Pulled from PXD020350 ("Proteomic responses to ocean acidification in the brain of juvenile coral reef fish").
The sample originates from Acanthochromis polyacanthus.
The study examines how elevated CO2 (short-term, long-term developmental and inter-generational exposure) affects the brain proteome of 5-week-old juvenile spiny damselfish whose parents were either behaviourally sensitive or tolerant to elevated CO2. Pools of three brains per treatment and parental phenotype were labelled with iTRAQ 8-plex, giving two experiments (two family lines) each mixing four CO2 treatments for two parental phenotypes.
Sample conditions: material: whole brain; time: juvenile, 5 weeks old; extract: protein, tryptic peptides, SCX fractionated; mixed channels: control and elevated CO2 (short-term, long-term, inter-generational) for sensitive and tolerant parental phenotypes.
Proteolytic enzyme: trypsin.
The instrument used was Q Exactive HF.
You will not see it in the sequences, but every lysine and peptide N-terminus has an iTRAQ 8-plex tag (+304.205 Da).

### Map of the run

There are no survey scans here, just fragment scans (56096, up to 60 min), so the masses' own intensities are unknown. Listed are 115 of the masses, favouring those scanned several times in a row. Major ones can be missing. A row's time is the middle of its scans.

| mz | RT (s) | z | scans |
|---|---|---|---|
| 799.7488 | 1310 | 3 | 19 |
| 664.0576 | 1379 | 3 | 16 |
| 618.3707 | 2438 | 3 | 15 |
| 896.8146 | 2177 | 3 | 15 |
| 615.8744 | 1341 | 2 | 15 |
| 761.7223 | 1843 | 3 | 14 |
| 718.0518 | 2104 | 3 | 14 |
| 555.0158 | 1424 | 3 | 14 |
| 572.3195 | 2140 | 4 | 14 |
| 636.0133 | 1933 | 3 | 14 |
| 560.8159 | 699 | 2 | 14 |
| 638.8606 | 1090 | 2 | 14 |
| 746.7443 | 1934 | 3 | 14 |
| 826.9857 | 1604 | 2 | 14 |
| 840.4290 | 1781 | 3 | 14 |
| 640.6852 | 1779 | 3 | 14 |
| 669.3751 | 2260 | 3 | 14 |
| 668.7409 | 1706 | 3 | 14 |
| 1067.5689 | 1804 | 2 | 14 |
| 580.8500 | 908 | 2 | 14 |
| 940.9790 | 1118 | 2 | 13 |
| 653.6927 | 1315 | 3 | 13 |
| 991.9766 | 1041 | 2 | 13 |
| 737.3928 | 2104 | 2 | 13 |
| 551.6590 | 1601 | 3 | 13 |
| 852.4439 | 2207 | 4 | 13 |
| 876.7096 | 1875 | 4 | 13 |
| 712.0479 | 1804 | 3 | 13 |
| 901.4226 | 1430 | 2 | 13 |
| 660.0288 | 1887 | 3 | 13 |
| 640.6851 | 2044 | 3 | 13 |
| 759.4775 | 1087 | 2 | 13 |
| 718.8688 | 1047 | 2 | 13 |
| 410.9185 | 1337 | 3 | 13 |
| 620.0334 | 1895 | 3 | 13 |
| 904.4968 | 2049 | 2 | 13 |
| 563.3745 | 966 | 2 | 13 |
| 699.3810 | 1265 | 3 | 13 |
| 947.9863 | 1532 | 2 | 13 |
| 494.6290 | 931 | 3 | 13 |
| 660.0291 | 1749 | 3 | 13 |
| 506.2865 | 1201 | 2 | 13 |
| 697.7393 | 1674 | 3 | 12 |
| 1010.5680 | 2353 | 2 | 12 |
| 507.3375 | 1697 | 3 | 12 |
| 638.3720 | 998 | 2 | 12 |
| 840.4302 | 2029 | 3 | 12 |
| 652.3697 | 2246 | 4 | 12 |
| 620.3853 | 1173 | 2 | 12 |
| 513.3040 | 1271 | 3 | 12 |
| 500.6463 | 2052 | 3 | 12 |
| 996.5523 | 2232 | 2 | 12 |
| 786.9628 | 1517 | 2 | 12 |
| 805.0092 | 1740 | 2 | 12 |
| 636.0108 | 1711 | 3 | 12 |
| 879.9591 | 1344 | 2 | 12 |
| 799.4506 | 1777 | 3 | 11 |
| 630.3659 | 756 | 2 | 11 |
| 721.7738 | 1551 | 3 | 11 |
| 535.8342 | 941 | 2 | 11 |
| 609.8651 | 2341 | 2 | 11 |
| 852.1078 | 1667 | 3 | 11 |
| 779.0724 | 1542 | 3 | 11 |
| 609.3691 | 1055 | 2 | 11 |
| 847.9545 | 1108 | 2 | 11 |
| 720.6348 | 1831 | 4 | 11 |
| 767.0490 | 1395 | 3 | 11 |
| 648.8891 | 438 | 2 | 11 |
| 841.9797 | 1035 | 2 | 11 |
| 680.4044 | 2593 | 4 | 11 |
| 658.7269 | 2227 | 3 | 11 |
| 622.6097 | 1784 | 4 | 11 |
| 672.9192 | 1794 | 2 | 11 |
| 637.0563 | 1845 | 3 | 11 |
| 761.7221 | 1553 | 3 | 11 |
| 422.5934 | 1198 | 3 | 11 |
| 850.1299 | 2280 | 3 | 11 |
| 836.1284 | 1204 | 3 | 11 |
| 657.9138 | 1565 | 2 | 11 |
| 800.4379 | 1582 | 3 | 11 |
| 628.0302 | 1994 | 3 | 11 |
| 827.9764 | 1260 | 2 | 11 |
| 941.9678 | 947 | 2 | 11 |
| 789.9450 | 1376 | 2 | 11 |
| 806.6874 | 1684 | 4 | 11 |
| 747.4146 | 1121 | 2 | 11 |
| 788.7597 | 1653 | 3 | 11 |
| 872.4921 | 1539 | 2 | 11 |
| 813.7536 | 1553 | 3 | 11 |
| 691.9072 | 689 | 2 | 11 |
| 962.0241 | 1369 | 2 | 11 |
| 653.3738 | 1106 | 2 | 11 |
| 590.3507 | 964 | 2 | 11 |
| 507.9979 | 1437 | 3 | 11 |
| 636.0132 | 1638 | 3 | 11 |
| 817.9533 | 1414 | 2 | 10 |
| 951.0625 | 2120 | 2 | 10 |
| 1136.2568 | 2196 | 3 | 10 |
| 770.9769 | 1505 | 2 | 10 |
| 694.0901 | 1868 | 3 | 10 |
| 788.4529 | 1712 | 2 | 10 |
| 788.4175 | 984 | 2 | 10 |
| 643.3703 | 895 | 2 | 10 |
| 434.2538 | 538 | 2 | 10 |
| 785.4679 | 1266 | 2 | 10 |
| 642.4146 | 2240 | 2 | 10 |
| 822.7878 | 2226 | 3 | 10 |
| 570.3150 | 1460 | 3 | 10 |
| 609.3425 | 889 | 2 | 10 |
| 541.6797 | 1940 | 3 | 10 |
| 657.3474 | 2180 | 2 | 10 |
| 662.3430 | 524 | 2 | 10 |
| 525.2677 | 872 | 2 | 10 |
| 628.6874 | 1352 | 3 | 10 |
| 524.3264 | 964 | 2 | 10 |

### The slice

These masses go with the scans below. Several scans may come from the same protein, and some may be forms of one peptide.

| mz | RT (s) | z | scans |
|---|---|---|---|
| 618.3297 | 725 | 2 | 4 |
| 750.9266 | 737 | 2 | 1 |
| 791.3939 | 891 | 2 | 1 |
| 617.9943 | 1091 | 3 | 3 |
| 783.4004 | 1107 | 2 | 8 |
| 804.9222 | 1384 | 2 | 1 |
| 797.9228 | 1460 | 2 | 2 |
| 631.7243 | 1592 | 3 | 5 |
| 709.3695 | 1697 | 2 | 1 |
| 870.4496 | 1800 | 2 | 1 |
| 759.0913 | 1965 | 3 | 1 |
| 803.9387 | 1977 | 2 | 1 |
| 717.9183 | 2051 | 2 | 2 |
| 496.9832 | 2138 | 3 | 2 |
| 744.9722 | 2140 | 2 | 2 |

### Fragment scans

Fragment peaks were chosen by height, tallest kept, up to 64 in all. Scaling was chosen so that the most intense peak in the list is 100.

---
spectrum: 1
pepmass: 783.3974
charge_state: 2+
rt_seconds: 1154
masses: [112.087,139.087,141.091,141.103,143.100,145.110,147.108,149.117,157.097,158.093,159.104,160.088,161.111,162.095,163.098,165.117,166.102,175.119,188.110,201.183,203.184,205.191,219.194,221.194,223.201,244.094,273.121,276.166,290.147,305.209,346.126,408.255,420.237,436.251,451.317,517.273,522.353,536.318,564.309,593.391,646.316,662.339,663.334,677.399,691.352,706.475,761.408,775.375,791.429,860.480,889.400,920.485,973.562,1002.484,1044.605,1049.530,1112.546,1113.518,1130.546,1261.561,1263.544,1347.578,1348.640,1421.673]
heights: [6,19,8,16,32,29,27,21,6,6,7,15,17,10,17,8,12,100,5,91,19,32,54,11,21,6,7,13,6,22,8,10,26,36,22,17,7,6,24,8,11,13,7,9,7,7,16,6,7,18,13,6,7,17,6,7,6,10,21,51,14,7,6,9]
Proposed peptides: {"MQLNEENLDR": "99%"}
Peak identities: imm(R-NH3) (112.087) | y1-NH3 (158.093) | y1 (175.119) | y2-NH3 (273.121) | y2 (290.147) | a1 (408.255) | b1 (436.251) | y4 (517.273) | a2 (536.318) | b2 (564.309) | y5 (646.316) | b3 (677.399) | b4 (791.429) | y7 (889.400) | b5 (920.485) | y8 (1002.484) | b6 (1049.530) | y9-H2O (1112.546) | y9-NH3 (1113.518) | y9 (1130.546)
Likely also present: DGANVVIAAK (2+, m/z 783.48): y1 (451.317) | y2 (522.353) | y3 (593.391) | b4 (662.339) | y4 (706.475) | b5 (761.408) | b6 (860.480) | b7 (973.562) | b8 (1044.605)

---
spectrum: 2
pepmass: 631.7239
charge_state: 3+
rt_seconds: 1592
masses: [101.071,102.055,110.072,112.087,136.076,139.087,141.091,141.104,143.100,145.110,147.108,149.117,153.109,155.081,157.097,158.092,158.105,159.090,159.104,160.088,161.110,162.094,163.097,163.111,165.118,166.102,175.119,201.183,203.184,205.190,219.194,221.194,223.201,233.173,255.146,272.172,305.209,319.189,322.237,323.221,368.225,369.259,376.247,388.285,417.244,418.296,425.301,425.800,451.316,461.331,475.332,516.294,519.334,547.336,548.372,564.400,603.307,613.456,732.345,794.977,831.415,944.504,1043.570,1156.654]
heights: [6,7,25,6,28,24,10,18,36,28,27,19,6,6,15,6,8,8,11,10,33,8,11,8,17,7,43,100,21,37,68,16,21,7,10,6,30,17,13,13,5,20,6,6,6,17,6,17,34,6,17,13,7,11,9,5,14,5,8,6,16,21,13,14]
Proposed peptides: {"KLVIVEGELER": "99%"}
Peak identities: imm(E) (102.055) | imm(R-NH3) (112.087) | y1-NH3 (158.092) | y1 (175.119) | cleaved tag (305.209) | b1++ (369.259) | y3 (417.244) | b2++ (425.800) | b3++ (475.332) | y5 (603.307) | y6 (732.345) | y7 (831.415) | y8 (944.504) | y9 (1043.570) | y10 (1156.654)

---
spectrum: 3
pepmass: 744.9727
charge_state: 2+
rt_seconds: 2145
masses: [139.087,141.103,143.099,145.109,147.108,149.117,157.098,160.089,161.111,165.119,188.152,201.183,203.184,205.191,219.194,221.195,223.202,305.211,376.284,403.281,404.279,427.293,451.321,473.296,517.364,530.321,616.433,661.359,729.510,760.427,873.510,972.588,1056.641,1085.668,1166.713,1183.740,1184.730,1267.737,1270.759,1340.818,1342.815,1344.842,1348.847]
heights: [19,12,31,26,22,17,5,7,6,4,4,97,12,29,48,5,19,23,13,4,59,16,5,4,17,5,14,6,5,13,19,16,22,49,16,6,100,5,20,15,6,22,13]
Proposed peptides: {"VLVIRGMLQR": "90%"}
Peak identities: cleaved tag (305.211) | a1 (376.284) | b1 (404.279) | b2 (517.364) | b3 (616.433) | b4 (729.510) | y6 (760.427) | y7 (873.510) | y8 (972.588) | b7-NH3 (1056.641) | y9 (1085.668)

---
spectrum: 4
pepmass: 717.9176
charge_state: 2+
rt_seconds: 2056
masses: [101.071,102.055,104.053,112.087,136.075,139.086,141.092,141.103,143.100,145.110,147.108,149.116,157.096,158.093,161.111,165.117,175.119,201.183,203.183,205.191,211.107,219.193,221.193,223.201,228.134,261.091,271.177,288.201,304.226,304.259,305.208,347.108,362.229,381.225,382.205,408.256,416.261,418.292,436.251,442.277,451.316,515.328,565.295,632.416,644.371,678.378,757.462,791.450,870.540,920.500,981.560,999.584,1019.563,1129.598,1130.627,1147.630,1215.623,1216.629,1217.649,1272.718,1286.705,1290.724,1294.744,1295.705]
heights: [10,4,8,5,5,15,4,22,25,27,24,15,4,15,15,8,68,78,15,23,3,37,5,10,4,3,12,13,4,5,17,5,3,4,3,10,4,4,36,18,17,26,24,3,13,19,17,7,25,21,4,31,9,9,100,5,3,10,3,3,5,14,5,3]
Proposed peptides: {"MELLEVQLR": "99%"}
Peak identities: imm(Q) (101.071) | imm(E) (102.055) | imm(M) (104.053) | imm(R-NH3) (112.087) | y1-NH3 (158.093) | y1 (175.119) | internal-VQ (228.134) | y2-NH3 (271.177) | y2 (288.201) | a1 (408.256) | y3 (416.261) | b1 (436.251) | y4 (515.328) | b2 (565.295) | y5 (644.371) | b3 (678.378) | y6 (757.462) | b4 (791.450) | y7 (870.540) | b5 (920.500) | y8-H2O (981.560) | y8 (999.584) | b6 (1019.563) | b7 (1147.630)

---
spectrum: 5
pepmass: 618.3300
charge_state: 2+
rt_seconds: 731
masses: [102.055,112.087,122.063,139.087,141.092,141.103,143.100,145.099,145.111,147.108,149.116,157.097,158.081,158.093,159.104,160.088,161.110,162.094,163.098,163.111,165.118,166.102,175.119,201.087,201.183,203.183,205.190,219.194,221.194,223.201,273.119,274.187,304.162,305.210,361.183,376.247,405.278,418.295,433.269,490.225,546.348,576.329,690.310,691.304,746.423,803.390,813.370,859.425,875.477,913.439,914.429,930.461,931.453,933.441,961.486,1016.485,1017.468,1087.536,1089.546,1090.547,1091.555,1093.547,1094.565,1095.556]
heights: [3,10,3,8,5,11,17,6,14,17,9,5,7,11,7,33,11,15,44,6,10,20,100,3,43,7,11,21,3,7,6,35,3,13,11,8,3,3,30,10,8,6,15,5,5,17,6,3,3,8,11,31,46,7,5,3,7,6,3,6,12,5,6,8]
Proposed peptides: {"QIAEEADR": "99%"}
Peak identities: imm(E) (102.055) | imm(R-NH3) (112.087) | y1-NH3 (158.093) | y1 (175.119) | y2-NH3 (273.119) | cleaved tag (305.210) | y3 (361.183) | a1 (405.278) | b1 (433.269) | y4 (490.225) | y6 (690.310) | y7 (803.390) | b5 (875.477)

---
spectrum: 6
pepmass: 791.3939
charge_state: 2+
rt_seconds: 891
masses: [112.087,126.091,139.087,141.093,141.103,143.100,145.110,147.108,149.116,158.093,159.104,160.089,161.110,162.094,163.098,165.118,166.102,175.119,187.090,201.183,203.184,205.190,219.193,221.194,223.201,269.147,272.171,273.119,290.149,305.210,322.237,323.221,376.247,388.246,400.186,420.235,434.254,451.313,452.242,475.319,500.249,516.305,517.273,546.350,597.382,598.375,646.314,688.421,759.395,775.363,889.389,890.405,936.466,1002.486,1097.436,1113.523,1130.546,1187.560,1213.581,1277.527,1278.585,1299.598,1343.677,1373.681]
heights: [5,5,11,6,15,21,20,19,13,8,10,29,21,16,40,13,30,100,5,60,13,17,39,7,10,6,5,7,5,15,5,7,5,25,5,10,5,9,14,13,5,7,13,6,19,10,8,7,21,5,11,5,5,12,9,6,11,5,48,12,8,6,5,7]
Compared with scan 1, the neutral mass is about 15.99 Da heavier. Shared peaks include scan 1's y1, y2, y4, y5, y7, y8 and y9. Shifted by that mass: scan 1's b1 to 452.242, b5 to 936.466.
Proposed peptides: {"M(ox)QLNEENLDR": "99%"}
Peak identities: imm(R-NH3) (112.087) | y1-NH3 (158.093) | y1 (175.119) | y2-NH3 (273.119) | y2 (290.149) | cleaved tag (305.210) | b1 (452.242) | y4-NH3 (500.249) | b2-CH4SO (516.305) | y4 (517.273) | y5 (646.314) | p-CH4SO++ (759.395) | y6 (775.363) | y7 (889.389) | b5 (936.466) | y8 (1002.486) | y9-NH3 (1113.523) | y9 (1130.546) | b9-CH4SO (1343.677)

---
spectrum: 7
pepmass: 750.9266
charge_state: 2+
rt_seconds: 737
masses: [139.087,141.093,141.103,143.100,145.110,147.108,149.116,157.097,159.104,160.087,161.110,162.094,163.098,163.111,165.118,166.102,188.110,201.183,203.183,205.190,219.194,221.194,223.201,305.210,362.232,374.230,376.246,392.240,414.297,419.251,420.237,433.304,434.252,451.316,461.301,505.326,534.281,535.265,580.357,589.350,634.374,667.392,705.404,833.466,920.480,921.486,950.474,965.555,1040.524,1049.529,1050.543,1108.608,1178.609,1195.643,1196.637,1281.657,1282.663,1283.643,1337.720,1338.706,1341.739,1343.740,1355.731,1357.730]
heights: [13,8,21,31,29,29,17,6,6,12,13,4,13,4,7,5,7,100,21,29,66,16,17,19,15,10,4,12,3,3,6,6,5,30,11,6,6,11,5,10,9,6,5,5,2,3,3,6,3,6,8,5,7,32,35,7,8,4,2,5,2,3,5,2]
Proposed peptides: {"SLEAQSEK isolated at M+1": "90%"}
Peak identities: cleaved tag (305.210) | b1 (392.240) | y1-H2O (433.304) | y1 (451.316) | b2 (505.326) | y2 (580.357) | b3 (634.374) | y3 (667.392) | b4 (705.404) | b5 (833.466) | b6 (920.480) | b6 13C (921.486) | b7 (1049.529) | y7 (1108.608)

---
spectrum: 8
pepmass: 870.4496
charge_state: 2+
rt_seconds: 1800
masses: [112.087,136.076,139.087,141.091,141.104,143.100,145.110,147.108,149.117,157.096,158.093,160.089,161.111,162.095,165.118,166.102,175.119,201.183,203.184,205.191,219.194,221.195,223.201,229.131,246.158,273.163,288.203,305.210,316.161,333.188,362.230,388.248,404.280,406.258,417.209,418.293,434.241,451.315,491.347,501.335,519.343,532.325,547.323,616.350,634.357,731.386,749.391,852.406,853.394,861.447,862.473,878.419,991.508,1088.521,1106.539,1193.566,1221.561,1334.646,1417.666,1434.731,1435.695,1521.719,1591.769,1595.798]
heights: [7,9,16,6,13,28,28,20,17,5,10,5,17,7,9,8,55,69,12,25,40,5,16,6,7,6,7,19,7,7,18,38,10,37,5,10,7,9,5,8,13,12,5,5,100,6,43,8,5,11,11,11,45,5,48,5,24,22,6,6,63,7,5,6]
Proposed peptides: {"TIDDLEDSLTSAR": "99%"}
Peak identities: imm(R-NH3) (112.087) | y1-NH3 (158.093) | y1 (175.119) | y2-NH3 (229.131) | y2 (246.158) | cleaved tag (305.210) | y3-NH3 (316.161) | y3 (333.188) | b1 (406.258) | y4-NH3 (417.209) | y4 (434.241) | a2 (491.347) | b2-H2O (501.335) | b2 (519.343) | y5 (547.323) | b3-H2O (616.350) | y6 (634.357) | b4-H2O (731.386) | b4 (749.391) | p-H2O++ (861.447) | b5 (862.473) | y8 (878.419) | b6 (991.508) | b7-H2O (1088.521) | b7 (1106.539) | b8 (1193.566) | y11 (1221.561) | y12 (1334.646)

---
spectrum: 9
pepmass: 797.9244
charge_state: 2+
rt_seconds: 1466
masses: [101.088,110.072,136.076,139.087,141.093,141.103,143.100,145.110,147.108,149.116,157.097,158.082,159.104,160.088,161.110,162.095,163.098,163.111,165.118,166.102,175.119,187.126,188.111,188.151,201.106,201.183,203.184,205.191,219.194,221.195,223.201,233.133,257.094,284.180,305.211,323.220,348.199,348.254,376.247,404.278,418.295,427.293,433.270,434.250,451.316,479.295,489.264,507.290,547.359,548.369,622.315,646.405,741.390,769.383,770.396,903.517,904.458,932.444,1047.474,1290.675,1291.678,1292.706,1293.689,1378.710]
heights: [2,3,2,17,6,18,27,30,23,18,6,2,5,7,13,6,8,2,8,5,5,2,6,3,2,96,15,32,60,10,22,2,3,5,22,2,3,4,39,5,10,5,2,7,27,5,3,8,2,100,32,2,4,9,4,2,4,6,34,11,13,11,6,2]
Proposed peptides: {"AMDFYDPK": "99%"}
Peak identities: imm(Y) (136.076) | cleaved tag (305.211) | a1 (348.254) | b1 (376.247) | y1 (451.316) | a2 (479.295) | b2 (507.290) | y2 (548.369) | b3 (622.315) | a4 (741.390) | b4 (769.383) | b5 (932.444) | b6 (1047.474)

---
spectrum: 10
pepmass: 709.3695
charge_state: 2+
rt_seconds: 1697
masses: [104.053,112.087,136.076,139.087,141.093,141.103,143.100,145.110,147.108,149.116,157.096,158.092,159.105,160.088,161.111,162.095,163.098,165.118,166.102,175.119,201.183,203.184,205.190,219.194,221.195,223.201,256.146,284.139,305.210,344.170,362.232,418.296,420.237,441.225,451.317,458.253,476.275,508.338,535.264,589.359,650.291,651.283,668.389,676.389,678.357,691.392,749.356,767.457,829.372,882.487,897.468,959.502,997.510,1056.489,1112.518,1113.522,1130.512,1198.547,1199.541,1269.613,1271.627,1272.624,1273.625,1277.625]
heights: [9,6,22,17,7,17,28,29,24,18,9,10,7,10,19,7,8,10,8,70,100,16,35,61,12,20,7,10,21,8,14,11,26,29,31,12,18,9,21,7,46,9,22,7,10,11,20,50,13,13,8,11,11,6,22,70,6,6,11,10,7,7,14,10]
Proposed peptides: {"DDDVPLPWR isolated at M+1": "90%"}
Peak identities: imm(R-NH3) (112.087) | y1-NH3 (158.092) | y1 (175.119) | cleaved tag (305.210) | y2-NH3 (344.170) | b1 (420.237) | y3-NH3 (441.225) | y3 (458.253) | b2 (535.264) | b3 (650.291) | y5 (668.389) | b4 (749.356) | y6 (767.457) | y7 (882.487) | b6 (959.502) | y8 (997.510)

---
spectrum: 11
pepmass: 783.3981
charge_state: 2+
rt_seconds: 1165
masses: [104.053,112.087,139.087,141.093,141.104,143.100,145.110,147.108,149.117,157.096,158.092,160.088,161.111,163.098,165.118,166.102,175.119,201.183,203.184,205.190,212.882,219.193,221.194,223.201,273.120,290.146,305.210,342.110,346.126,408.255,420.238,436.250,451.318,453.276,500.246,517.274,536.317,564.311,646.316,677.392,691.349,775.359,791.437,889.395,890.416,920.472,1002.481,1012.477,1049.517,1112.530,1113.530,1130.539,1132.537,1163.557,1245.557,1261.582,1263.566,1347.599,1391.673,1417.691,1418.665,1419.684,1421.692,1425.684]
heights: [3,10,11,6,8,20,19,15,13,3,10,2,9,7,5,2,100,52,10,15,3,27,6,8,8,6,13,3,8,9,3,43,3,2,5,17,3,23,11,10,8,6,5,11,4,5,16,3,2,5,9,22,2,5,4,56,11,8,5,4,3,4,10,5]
Same precursor as scan 1 and at about the same time. Recurring here: that scan's b6, y1, y2, y4, y5, y7, y8 and y9.
Proposed peptides: {"MQLNEENLDR": "99%"}
Peak identities: imm(M) (104.053) | imm(R-NH3) (112.087) | y1-NH3 (158.092) | y1 (175.119) | y2-NH3 (273.120) | y2 (290.146) | cleaved tag (305.210) | a1 (408.255) | b1 (436.250) | y4-NH3 (500.246) | y4 (517.274) | a2 (536.317) | b2 (564.311) | y5 (646.316) | b3 (677.392) | y6 (775.359) | b4 (791.437) | y7 (889.395) | b5 (920.472) | y8 (1002.481) | b6 (1049.517) | y9-H2O (1112.530) | y9-NH3 (1113.530) | y9 (1130.539) | b7 (1163.557) | b9 (1391.673)

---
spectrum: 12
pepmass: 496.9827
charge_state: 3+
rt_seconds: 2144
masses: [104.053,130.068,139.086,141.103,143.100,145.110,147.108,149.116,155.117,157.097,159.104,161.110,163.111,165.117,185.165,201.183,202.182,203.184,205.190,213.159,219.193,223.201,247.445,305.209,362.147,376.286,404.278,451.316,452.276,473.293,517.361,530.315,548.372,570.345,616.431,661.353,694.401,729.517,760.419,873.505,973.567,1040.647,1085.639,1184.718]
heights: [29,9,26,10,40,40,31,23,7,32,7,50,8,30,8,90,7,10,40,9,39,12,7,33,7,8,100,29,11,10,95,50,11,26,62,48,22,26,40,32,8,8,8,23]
Same neutral mass as scan 3, at another charge and at about the same time. Shared peaks include scan 3's b1, b2, b3, b4, y6 and y7.
Proposed peptides: {"VLVIRGMLQR": "90%"}
Peak identities: imm(M) (104.053) | cleaved tag (305.209) | a1 (376.286) | b1 (404.278) | b2 (517.361) | b3 (616.431) | b4 (729.517) | y6 (760.419) | y7 (873.505)

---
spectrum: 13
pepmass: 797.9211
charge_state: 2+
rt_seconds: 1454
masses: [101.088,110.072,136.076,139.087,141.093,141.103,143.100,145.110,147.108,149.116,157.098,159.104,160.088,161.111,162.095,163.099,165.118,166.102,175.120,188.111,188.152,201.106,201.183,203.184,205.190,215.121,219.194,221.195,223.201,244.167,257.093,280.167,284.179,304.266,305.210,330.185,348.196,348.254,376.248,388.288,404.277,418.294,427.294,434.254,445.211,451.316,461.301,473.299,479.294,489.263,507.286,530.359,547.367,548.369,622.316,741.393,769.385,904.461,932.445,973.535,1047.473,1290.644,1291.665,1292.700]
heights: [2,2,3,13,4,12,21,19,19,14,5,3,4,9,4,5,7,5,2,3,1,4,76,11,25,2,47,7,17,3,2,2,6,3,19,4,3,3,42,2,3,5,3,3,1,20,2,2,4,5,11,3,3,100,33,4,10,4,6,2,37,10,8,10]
Same precursor as scan 9 and at about the same time. Recurring here: that scan's b1, b2, b3, b4, b5, b6, y1 and y2.
Proposed peptides: {"AMDFYDPK": "99%"}
Peak identities: imm(Y) (136.076) | cleaved tag (305.210) | a1 (348.254) | b1 (376.248) | y1 (451.316) | a2 (479.294) | b2 (507.286) | y2-H2O (530.359) | y2 (548.369) | b3 (622.316) | a4 (741.393) | b4 (769.385) | b5 (932.445) | y5 (973.535) | b6 (1047.473)

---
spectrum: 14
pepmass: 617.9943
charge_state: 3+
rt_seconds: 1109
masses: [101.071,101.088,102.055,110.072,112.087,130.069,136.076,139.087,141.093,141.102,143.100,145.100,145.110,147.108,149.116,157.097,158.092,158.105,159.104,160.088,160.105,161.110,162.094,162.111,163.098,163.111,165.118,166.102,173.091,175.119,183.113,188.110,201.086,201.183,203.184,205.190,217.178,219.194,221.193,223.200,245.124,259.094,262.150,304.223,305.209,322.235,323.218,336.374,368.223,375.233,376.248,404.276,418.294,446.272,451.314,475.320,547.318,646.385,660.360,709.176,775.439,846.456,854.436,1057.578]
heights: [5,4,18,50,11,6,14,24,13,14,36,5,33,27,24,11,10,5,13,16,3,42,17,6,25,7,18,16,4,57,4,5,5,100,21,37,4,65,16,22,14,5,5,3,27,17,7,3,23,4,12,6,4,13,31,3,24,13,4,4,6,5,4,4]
Proposed peptides: {"SREEAEAEVTALSR": "90%"}
Peak identities: imm(E) (102.055) | imm(R-NH3) (112.087) | y1-NH3 (158.092) | y1 (175.119) | y2-NH3 (245.124) | y2 (262.150) | cleaved tag (305.209) | y3 (375.233) | y4 (446.272) | y5 (547.318) | y6 (646.385) | b3-NH3 (660.360) | y8 (846.456)

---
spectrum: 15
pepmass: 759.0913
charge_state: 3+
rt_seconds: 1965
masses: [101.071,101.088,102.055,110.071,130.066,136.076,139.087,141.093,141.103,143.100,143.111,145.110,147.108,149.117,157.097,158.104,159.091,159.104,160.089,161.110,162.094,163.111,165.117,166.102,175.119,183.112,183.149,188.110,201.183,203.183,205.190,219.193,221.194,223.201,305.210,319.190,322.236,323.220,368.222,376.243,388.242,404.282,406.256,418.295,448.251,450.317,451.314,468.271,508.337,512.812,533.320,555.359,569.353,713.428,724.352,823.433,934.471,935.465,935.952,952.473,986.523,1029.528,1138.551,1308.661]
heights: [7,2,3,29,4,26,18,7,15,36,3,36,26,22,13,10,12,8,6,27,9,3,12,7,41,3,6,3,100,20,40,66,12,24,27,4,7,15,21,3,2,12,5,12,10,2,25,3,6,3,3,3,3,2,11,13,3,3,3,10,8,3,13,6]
Proposed peptides: {"TKEGIWEVFETATR": "90%"}
Peak identities: imm(E) (102.055) | imm(W) (159.091) | y1 (175.119) | cleaved tag (305.210) | b1 (406.256) | y4 (448.251) | b4++ (512.812) | b5++ (569.353) | y6 (724.352) | y7 (823.433) | y8-H2O (934.471) | y8-NH3 (935.465) | y8 (952.473) | y9 (1138.551) | y11 (1308.661)

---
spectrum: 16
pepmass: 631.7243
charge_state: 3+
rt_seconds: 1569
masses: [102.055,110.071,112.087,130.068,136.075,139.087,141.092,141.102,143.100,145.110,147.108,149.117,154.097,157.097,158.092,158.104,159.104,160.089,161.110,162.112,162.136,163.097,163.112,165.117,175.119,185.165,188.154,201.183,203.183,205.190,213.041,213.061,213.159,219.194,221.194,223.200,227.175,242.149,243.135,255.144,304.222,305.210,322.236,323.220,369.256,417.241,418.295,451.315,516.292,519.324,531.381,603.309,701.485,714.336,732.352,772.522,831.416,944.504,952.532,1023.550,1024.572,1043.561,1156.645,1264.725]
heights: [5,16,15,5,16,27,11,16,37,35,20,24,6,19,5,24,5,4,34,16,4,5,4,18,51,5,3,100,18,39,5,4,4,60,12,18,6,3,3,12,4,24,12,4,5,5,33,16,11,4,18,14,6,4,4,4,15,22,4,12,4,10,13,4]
The same precursor as scan 2 and at about the same time. Recurring here: that scan's y1, y3, y5, y6, y7, y8, y9 and y10.
Proposed peptides: {"KLVIVEGELER": "99%"}
Peak identities: imm(E) (102.055) | imm(R-NH3) (112.087) | y1-NH3 (158.092) | y1 (175.119) | cleaved tag (305.210) | b1++ (369.256) | y3 (417.241) | y5 (603.309) | y6-H2O (714.336) | y6 (732.352) | y7 (831.416) | y8 (944.504) | y9 (1043.561) | y10 (1156.645)

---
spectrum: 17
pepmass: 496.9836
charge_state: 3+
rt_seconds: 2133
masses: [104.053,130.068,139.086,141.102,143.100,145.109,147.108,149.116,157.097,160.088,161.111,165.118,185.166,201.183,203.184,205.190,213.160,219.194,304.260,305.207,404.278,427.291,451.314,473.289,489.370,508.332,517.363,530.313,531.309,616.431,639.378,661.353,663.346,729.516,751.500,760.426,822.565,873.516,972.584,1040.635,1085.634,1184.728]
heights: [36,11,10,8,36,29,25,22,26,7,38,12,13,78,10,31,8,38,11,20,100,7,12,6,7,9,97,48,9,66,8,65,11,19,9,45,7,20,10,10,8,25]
Same neutral mass as scan 3, at another charge and at about the same time. Recurring here: scan 3's b1, b2, b3, b4, y6, y7 and y8.
Proposed peptides: {"VLVIRGMLQR": "90%"}
Peak identities: imm(M) (104.053) | b1 (404.278) | a2 (489.370) | b2 (517.363) | b3 (616.431) | b4 (729.516) | y6 (760.426) | y7 (873.516) | y8 (972.584)

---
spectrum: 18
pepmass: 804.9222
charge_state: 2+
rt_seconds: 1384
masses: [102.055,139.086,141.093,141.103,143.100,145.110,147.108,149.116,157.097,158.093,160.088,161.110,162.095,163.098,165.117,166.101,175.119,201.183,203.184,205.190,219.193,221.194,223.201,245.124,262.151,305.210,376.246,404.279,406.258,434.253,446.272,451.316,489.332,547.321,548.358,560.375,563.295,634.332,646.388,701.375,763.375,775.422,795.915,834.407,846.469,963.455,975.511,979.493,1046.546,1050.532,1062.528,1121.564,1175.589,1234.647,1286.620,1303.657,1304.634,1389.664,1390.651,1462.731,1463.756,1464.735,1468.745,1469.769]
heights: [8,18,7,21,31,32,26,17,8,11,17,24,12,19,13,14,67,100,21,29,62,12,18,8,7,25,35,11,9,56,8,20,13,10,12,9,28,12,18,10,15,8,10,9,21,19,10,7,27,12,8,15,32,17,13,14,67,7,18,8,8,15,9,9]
Relative to scan 14, this peptide measures about 243.13 Da lighter. Recurring here: that scan's y1, y2, y4, y5, y6 and y8.
Proposed peptides: {"EEAEAEVTALSR": "99%"}
Peak identities: imm(E) (102.055) | y1-NH3 (158.093) | y1 (175.119) | y2-NH3 (245.124) | y2 (262.151) | cleaved tag (305.210) | a1 (406.258) | b1 (434.253) | y4 (446.272) | y5 (547.321) | b2 (563.295) | b3 (634.332) | y6 (646.388) | b4 (763.375) | y7 (775.422) | p-H2O++ (795.915) | b5 (834.407) | y8 (846.469) | b6 (963.455) | y9 (975.511) | y10 (1046.546) | b7 (1062.528) | y11 (1175.589)

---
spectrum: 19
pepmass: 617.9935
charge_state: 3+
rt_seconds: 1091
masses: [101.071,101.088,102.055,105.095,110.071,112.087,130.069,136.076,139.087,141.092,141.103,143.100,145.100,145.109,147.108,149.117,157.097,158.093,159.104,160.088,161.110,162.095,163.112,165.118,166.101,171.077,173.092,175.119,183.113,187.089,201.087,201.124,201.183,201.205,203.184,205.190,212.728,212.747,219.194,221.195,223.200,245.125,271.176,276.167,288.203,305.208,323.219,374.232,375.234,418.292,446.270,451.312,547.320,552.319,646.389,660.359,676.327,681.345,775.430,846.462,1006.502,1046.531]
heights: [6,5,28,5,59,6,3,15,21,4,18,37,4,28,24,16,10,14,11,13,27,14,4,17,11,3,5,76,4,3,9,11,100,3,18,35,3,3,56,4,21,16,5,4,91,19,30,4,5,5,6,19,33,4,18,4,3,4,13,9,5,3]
Same precursor as scan 14 and at about the same time. Shared peaks include scan 14's y1, y3, y4, y5, y6 and y8.
Proposed peptides: {"SREEAEAEVTALSR": "99%"}
Peak identities: imm(E) (102.055) | imm(R-NH3) (112.087) | y1-NH3 (158.093) | y1 (175.119) | y2-NH3 (245.125) | y3 (375.234) | y4 (446.270) | y5 (547.320) | y6 (646.389) | b3-NH3 (660.359) | y7 (775.430) | y8 (846.462) | b6 (1006.502) | y10 (1046.531)

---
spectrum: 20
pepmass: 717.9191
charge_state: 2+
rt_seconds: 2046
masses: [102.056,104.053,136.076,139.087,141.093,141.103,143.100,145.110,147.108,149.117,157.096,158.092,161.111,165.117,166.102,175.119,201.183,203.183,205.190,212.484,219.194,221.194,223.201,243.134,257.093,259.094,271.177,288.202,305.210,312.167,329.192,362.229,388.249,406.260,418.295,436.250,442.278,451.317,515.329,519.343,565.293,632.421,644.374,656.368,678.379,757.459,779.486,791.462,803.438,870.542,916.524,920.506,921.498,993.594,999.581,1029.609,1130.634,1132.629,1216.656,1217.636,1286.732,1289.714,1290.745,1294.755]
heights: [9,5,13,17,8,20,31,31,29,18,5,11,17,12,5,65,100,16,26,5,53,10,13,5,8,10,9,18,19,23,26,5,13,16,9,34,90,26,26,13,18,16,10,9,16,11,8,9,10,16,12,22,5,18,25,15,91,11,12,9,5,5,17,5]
The same precursor as scan 4 and at about the same time. The peaks in common include scan 4's b5, y1, y2, y4, y5, y6, y7 and y8.
Proposed peptides: {"MELLEVQLR": "99%"}
Peak identities: imm(E) (102.056) | imm(M) (104.053) | y1-NH3 (158.092) | y1 (175.119) | y2-NH3 (271.177) | y2 (288.202) | cleaved tag (305.210) | b1 (436.250) | y4 (515.329) | b2 (565.293) | y5 (644.374) | b3 (678.379) | y6 (757.459) | b4 (791.462) | y7 (870.542) | b5 (920.506) | y8 (999.581)
Likely also present: TLLFVDIPGR (2+, m/z 717.93): y3 (329.192) | y4 (442.278) | b2 (519.343) | y6 (656.368) | y7 (803.438) | y8 (916.524) | b6 (993.594) | y9 (1029.609)

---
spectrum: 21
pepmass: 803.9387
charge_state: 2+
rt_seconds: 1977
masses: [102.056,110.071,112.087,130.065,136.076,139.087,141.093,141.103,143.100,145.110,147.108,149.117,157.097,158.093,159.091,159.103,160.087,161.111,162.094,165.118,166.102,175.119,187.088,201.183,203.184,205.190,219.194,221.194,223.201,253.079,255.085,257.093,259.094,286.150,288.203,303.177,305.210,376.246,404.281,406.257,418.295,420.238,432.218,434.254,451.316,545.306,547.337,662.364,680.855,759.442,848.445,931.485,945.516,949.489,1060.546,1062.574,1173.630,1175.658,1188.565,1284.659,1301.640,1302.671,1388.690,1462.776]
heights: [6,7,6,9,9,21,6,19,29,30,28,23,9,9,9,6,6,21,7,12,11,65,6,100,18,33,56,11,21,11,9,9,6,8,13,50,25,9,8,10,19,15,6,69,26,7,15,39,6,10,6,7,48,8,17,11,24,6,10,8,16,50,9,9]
Proposed peptides: {"EIDWTLLEQR": "99%"}
Peak identities: imm(E) (102.056) | imm(R-NH3) (112.087) | y1-NH3 (158.093) | imm(W) (159.091) | y1 (175.119) | y2-NH3 (286.150) | y2 (303.177) | cleaved tag (305.210) | a1 (406.257) | y3 (432.218) | b1 (434.254) | y4 (545.306) | b2 (547.337) | b3 (662.364) | y6 (759.442) | b4 (848.445) | b5-H2O (931.485) | y7 (945.516) | b5 (949.489) | y8 (1060.546) | b6 (1062.574) | y9 (1173.630) | b7 (1175.658)

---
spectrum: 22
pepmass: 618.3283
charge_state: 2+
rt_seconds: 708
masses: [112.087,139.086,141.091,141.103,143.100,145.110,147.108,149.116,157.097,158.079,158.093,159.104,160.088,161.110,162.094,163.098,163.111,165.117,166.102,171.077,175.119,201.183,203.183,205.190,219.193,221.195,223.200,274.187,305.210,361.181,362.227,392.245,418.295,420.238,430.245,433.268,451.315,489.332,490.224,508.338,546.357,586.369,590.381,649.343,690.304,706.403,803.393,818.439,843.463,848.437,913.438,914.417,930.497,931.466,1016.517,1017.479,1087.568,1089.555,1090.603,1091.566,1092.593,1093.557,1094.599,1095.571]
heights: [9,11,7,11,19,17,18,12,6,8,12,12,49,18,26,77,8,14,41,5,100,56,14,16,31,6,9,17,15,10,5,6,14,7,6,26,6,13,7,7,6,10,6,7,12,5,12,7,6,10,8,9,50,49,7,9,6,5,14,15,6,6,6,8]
Same precursor as scan 5 and at about the same time. The peaks in common include scan 5's b1, y1, y3, y4, y6 and y7.
Proposed peptides: {"QIAEEADR": "98%"}
Peak identities: imm(R-NH3) (112.087) | y1-NH3 (158.093) | y1 (175.119) | cleaved tag (305.210) | y3 (361.181) | b1 (433.268) | y4 (490.224) | b2 (546.357) | y6 (690.304) | y7 (803.393)

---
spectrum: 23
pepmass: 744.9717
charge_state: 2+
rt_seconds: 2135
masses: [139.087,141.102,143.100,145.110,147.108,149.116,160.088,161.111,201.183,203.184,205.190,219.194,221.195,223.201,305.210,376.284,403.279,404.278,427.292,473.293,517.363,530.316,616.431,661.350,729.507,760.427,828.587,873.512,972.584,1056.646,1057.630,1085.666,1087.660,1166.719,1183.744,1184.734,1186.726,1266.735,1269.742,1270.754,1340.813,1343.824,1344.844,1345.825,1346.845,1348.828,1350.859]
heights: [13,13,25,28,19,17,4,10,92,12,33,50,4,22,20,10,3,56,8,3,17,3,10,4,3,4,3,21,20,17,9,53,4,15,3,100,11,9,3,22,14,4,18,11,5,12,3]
Same neutral mass as scan 17, in a different charge state and at about the same time. Shared peaks include that scan's b1, b2, b3, b4, y6, y7 and y8.
Proposed peptides: {"VLVIRGMLQR": "90%"}
Peak identities: a1 (376.284) | b1 (404.278) | b2 (517.363) | b3 (616.431) | b4 (729.507) | y6 (760.427) | y7 (873.512) | y8 (972.584) | b7-NH3 (1056.646) | y9 (1085.666)

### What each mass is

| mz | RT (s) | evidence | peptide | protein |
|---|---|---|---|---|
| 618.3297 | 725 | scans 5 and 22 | QIAEEADR | Tropomyosin alpha-4 chain-like (A0A3Q1G1W7) |
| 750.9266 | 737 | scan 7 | SLEAQSEK isolated at M+1 | Tropomyosin alpha-4 chain-like (A0A3Q1G1W7) |
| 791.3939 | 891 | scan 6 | M(ox)QLNEENLDR | Tropomyosin alpha-4 chain-like (A0A3Q1G1W7) |
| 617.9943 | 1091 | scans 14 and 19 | SREEAEAEVTALSR | Tropomyosin alpha-4 chain-like (A0A3Q1G1W7) |
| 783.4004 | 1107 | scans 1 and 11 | MQLNEENLDR | Tropomyosin alpha-4 chain-like (A0A3Q1G1W7) |
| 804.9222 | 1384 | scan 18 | EEAEAEVTALSR | Tropomyosin alpha-4 chain-like (A0A3Q1G1W7) |
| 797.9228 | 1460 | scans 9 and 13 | AMDFYDPK | 3'-phosphoadenosine 5'-phosphosulfate synthase 1 (A0A3Q1FX21) |
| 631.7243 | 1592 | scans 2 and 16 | KLVIVEGELER | Tropomyosin alpha-4 chain-like (A0A3Q1G1W7) |
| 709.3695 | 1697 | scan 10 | DDDVPLPWR isolated at M+1 | 3'-phosphoadenosine 5'-phosphosulfate synthase 1 (A0A3Q1FX21) |
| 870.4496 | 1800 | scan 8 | TIDDLEDSLTSAR | Tropomyosin alpha-4 chain-like (A0A3Q1G1W7) |
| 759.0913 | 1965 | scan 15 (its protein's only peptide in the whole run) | TKEGIWEVFETATR | Ras homolog family member B (A0A3Q1FAW1) (rests on one peptide) |
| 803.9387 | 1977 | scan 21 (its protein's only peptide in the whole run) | EIDWTLLEQR | Protein kinase C eta type (A0A3Q1F809) (rests on one peptide) |
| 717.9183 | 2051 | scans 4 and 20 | MELLEVQLR | Tropomyosin alpha-4 chain-like (A0A3Q1G1W7) |
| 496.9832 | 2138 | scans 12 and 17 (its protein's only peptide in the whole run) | VLVIRGMLQR | Si:ch211-106h11.1 (A0A3Q1G5N6) (rests on one peptide) |
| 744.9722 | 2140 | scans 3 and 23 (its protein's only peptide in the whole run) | VLVIRGMLQR | Si:ch211-106h11.1 (A0A3Q1G5N6) (rests on one peptide) |

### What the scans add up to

- Scans 1, 2, 4, 5, 6, 7, 8, 11, 14, 16, 18, 19, 20 and 22: 8 peptides of Tropomyosin alpha-4 chain-like (A0A3Q1G1W7). These scans cover residues 68-81, 83-92, 132-140, 144-151, 159-169, 197-204 and 243-255 of its 275 residues.
- Scans 9, 10 and 13: 2 peptides of 3'-phosphoadenosine 5'-phosphosulfate synthase 1 (A0A3Q1FX21). These scans cover residues 460-468 and 571-578 of its 624 residues.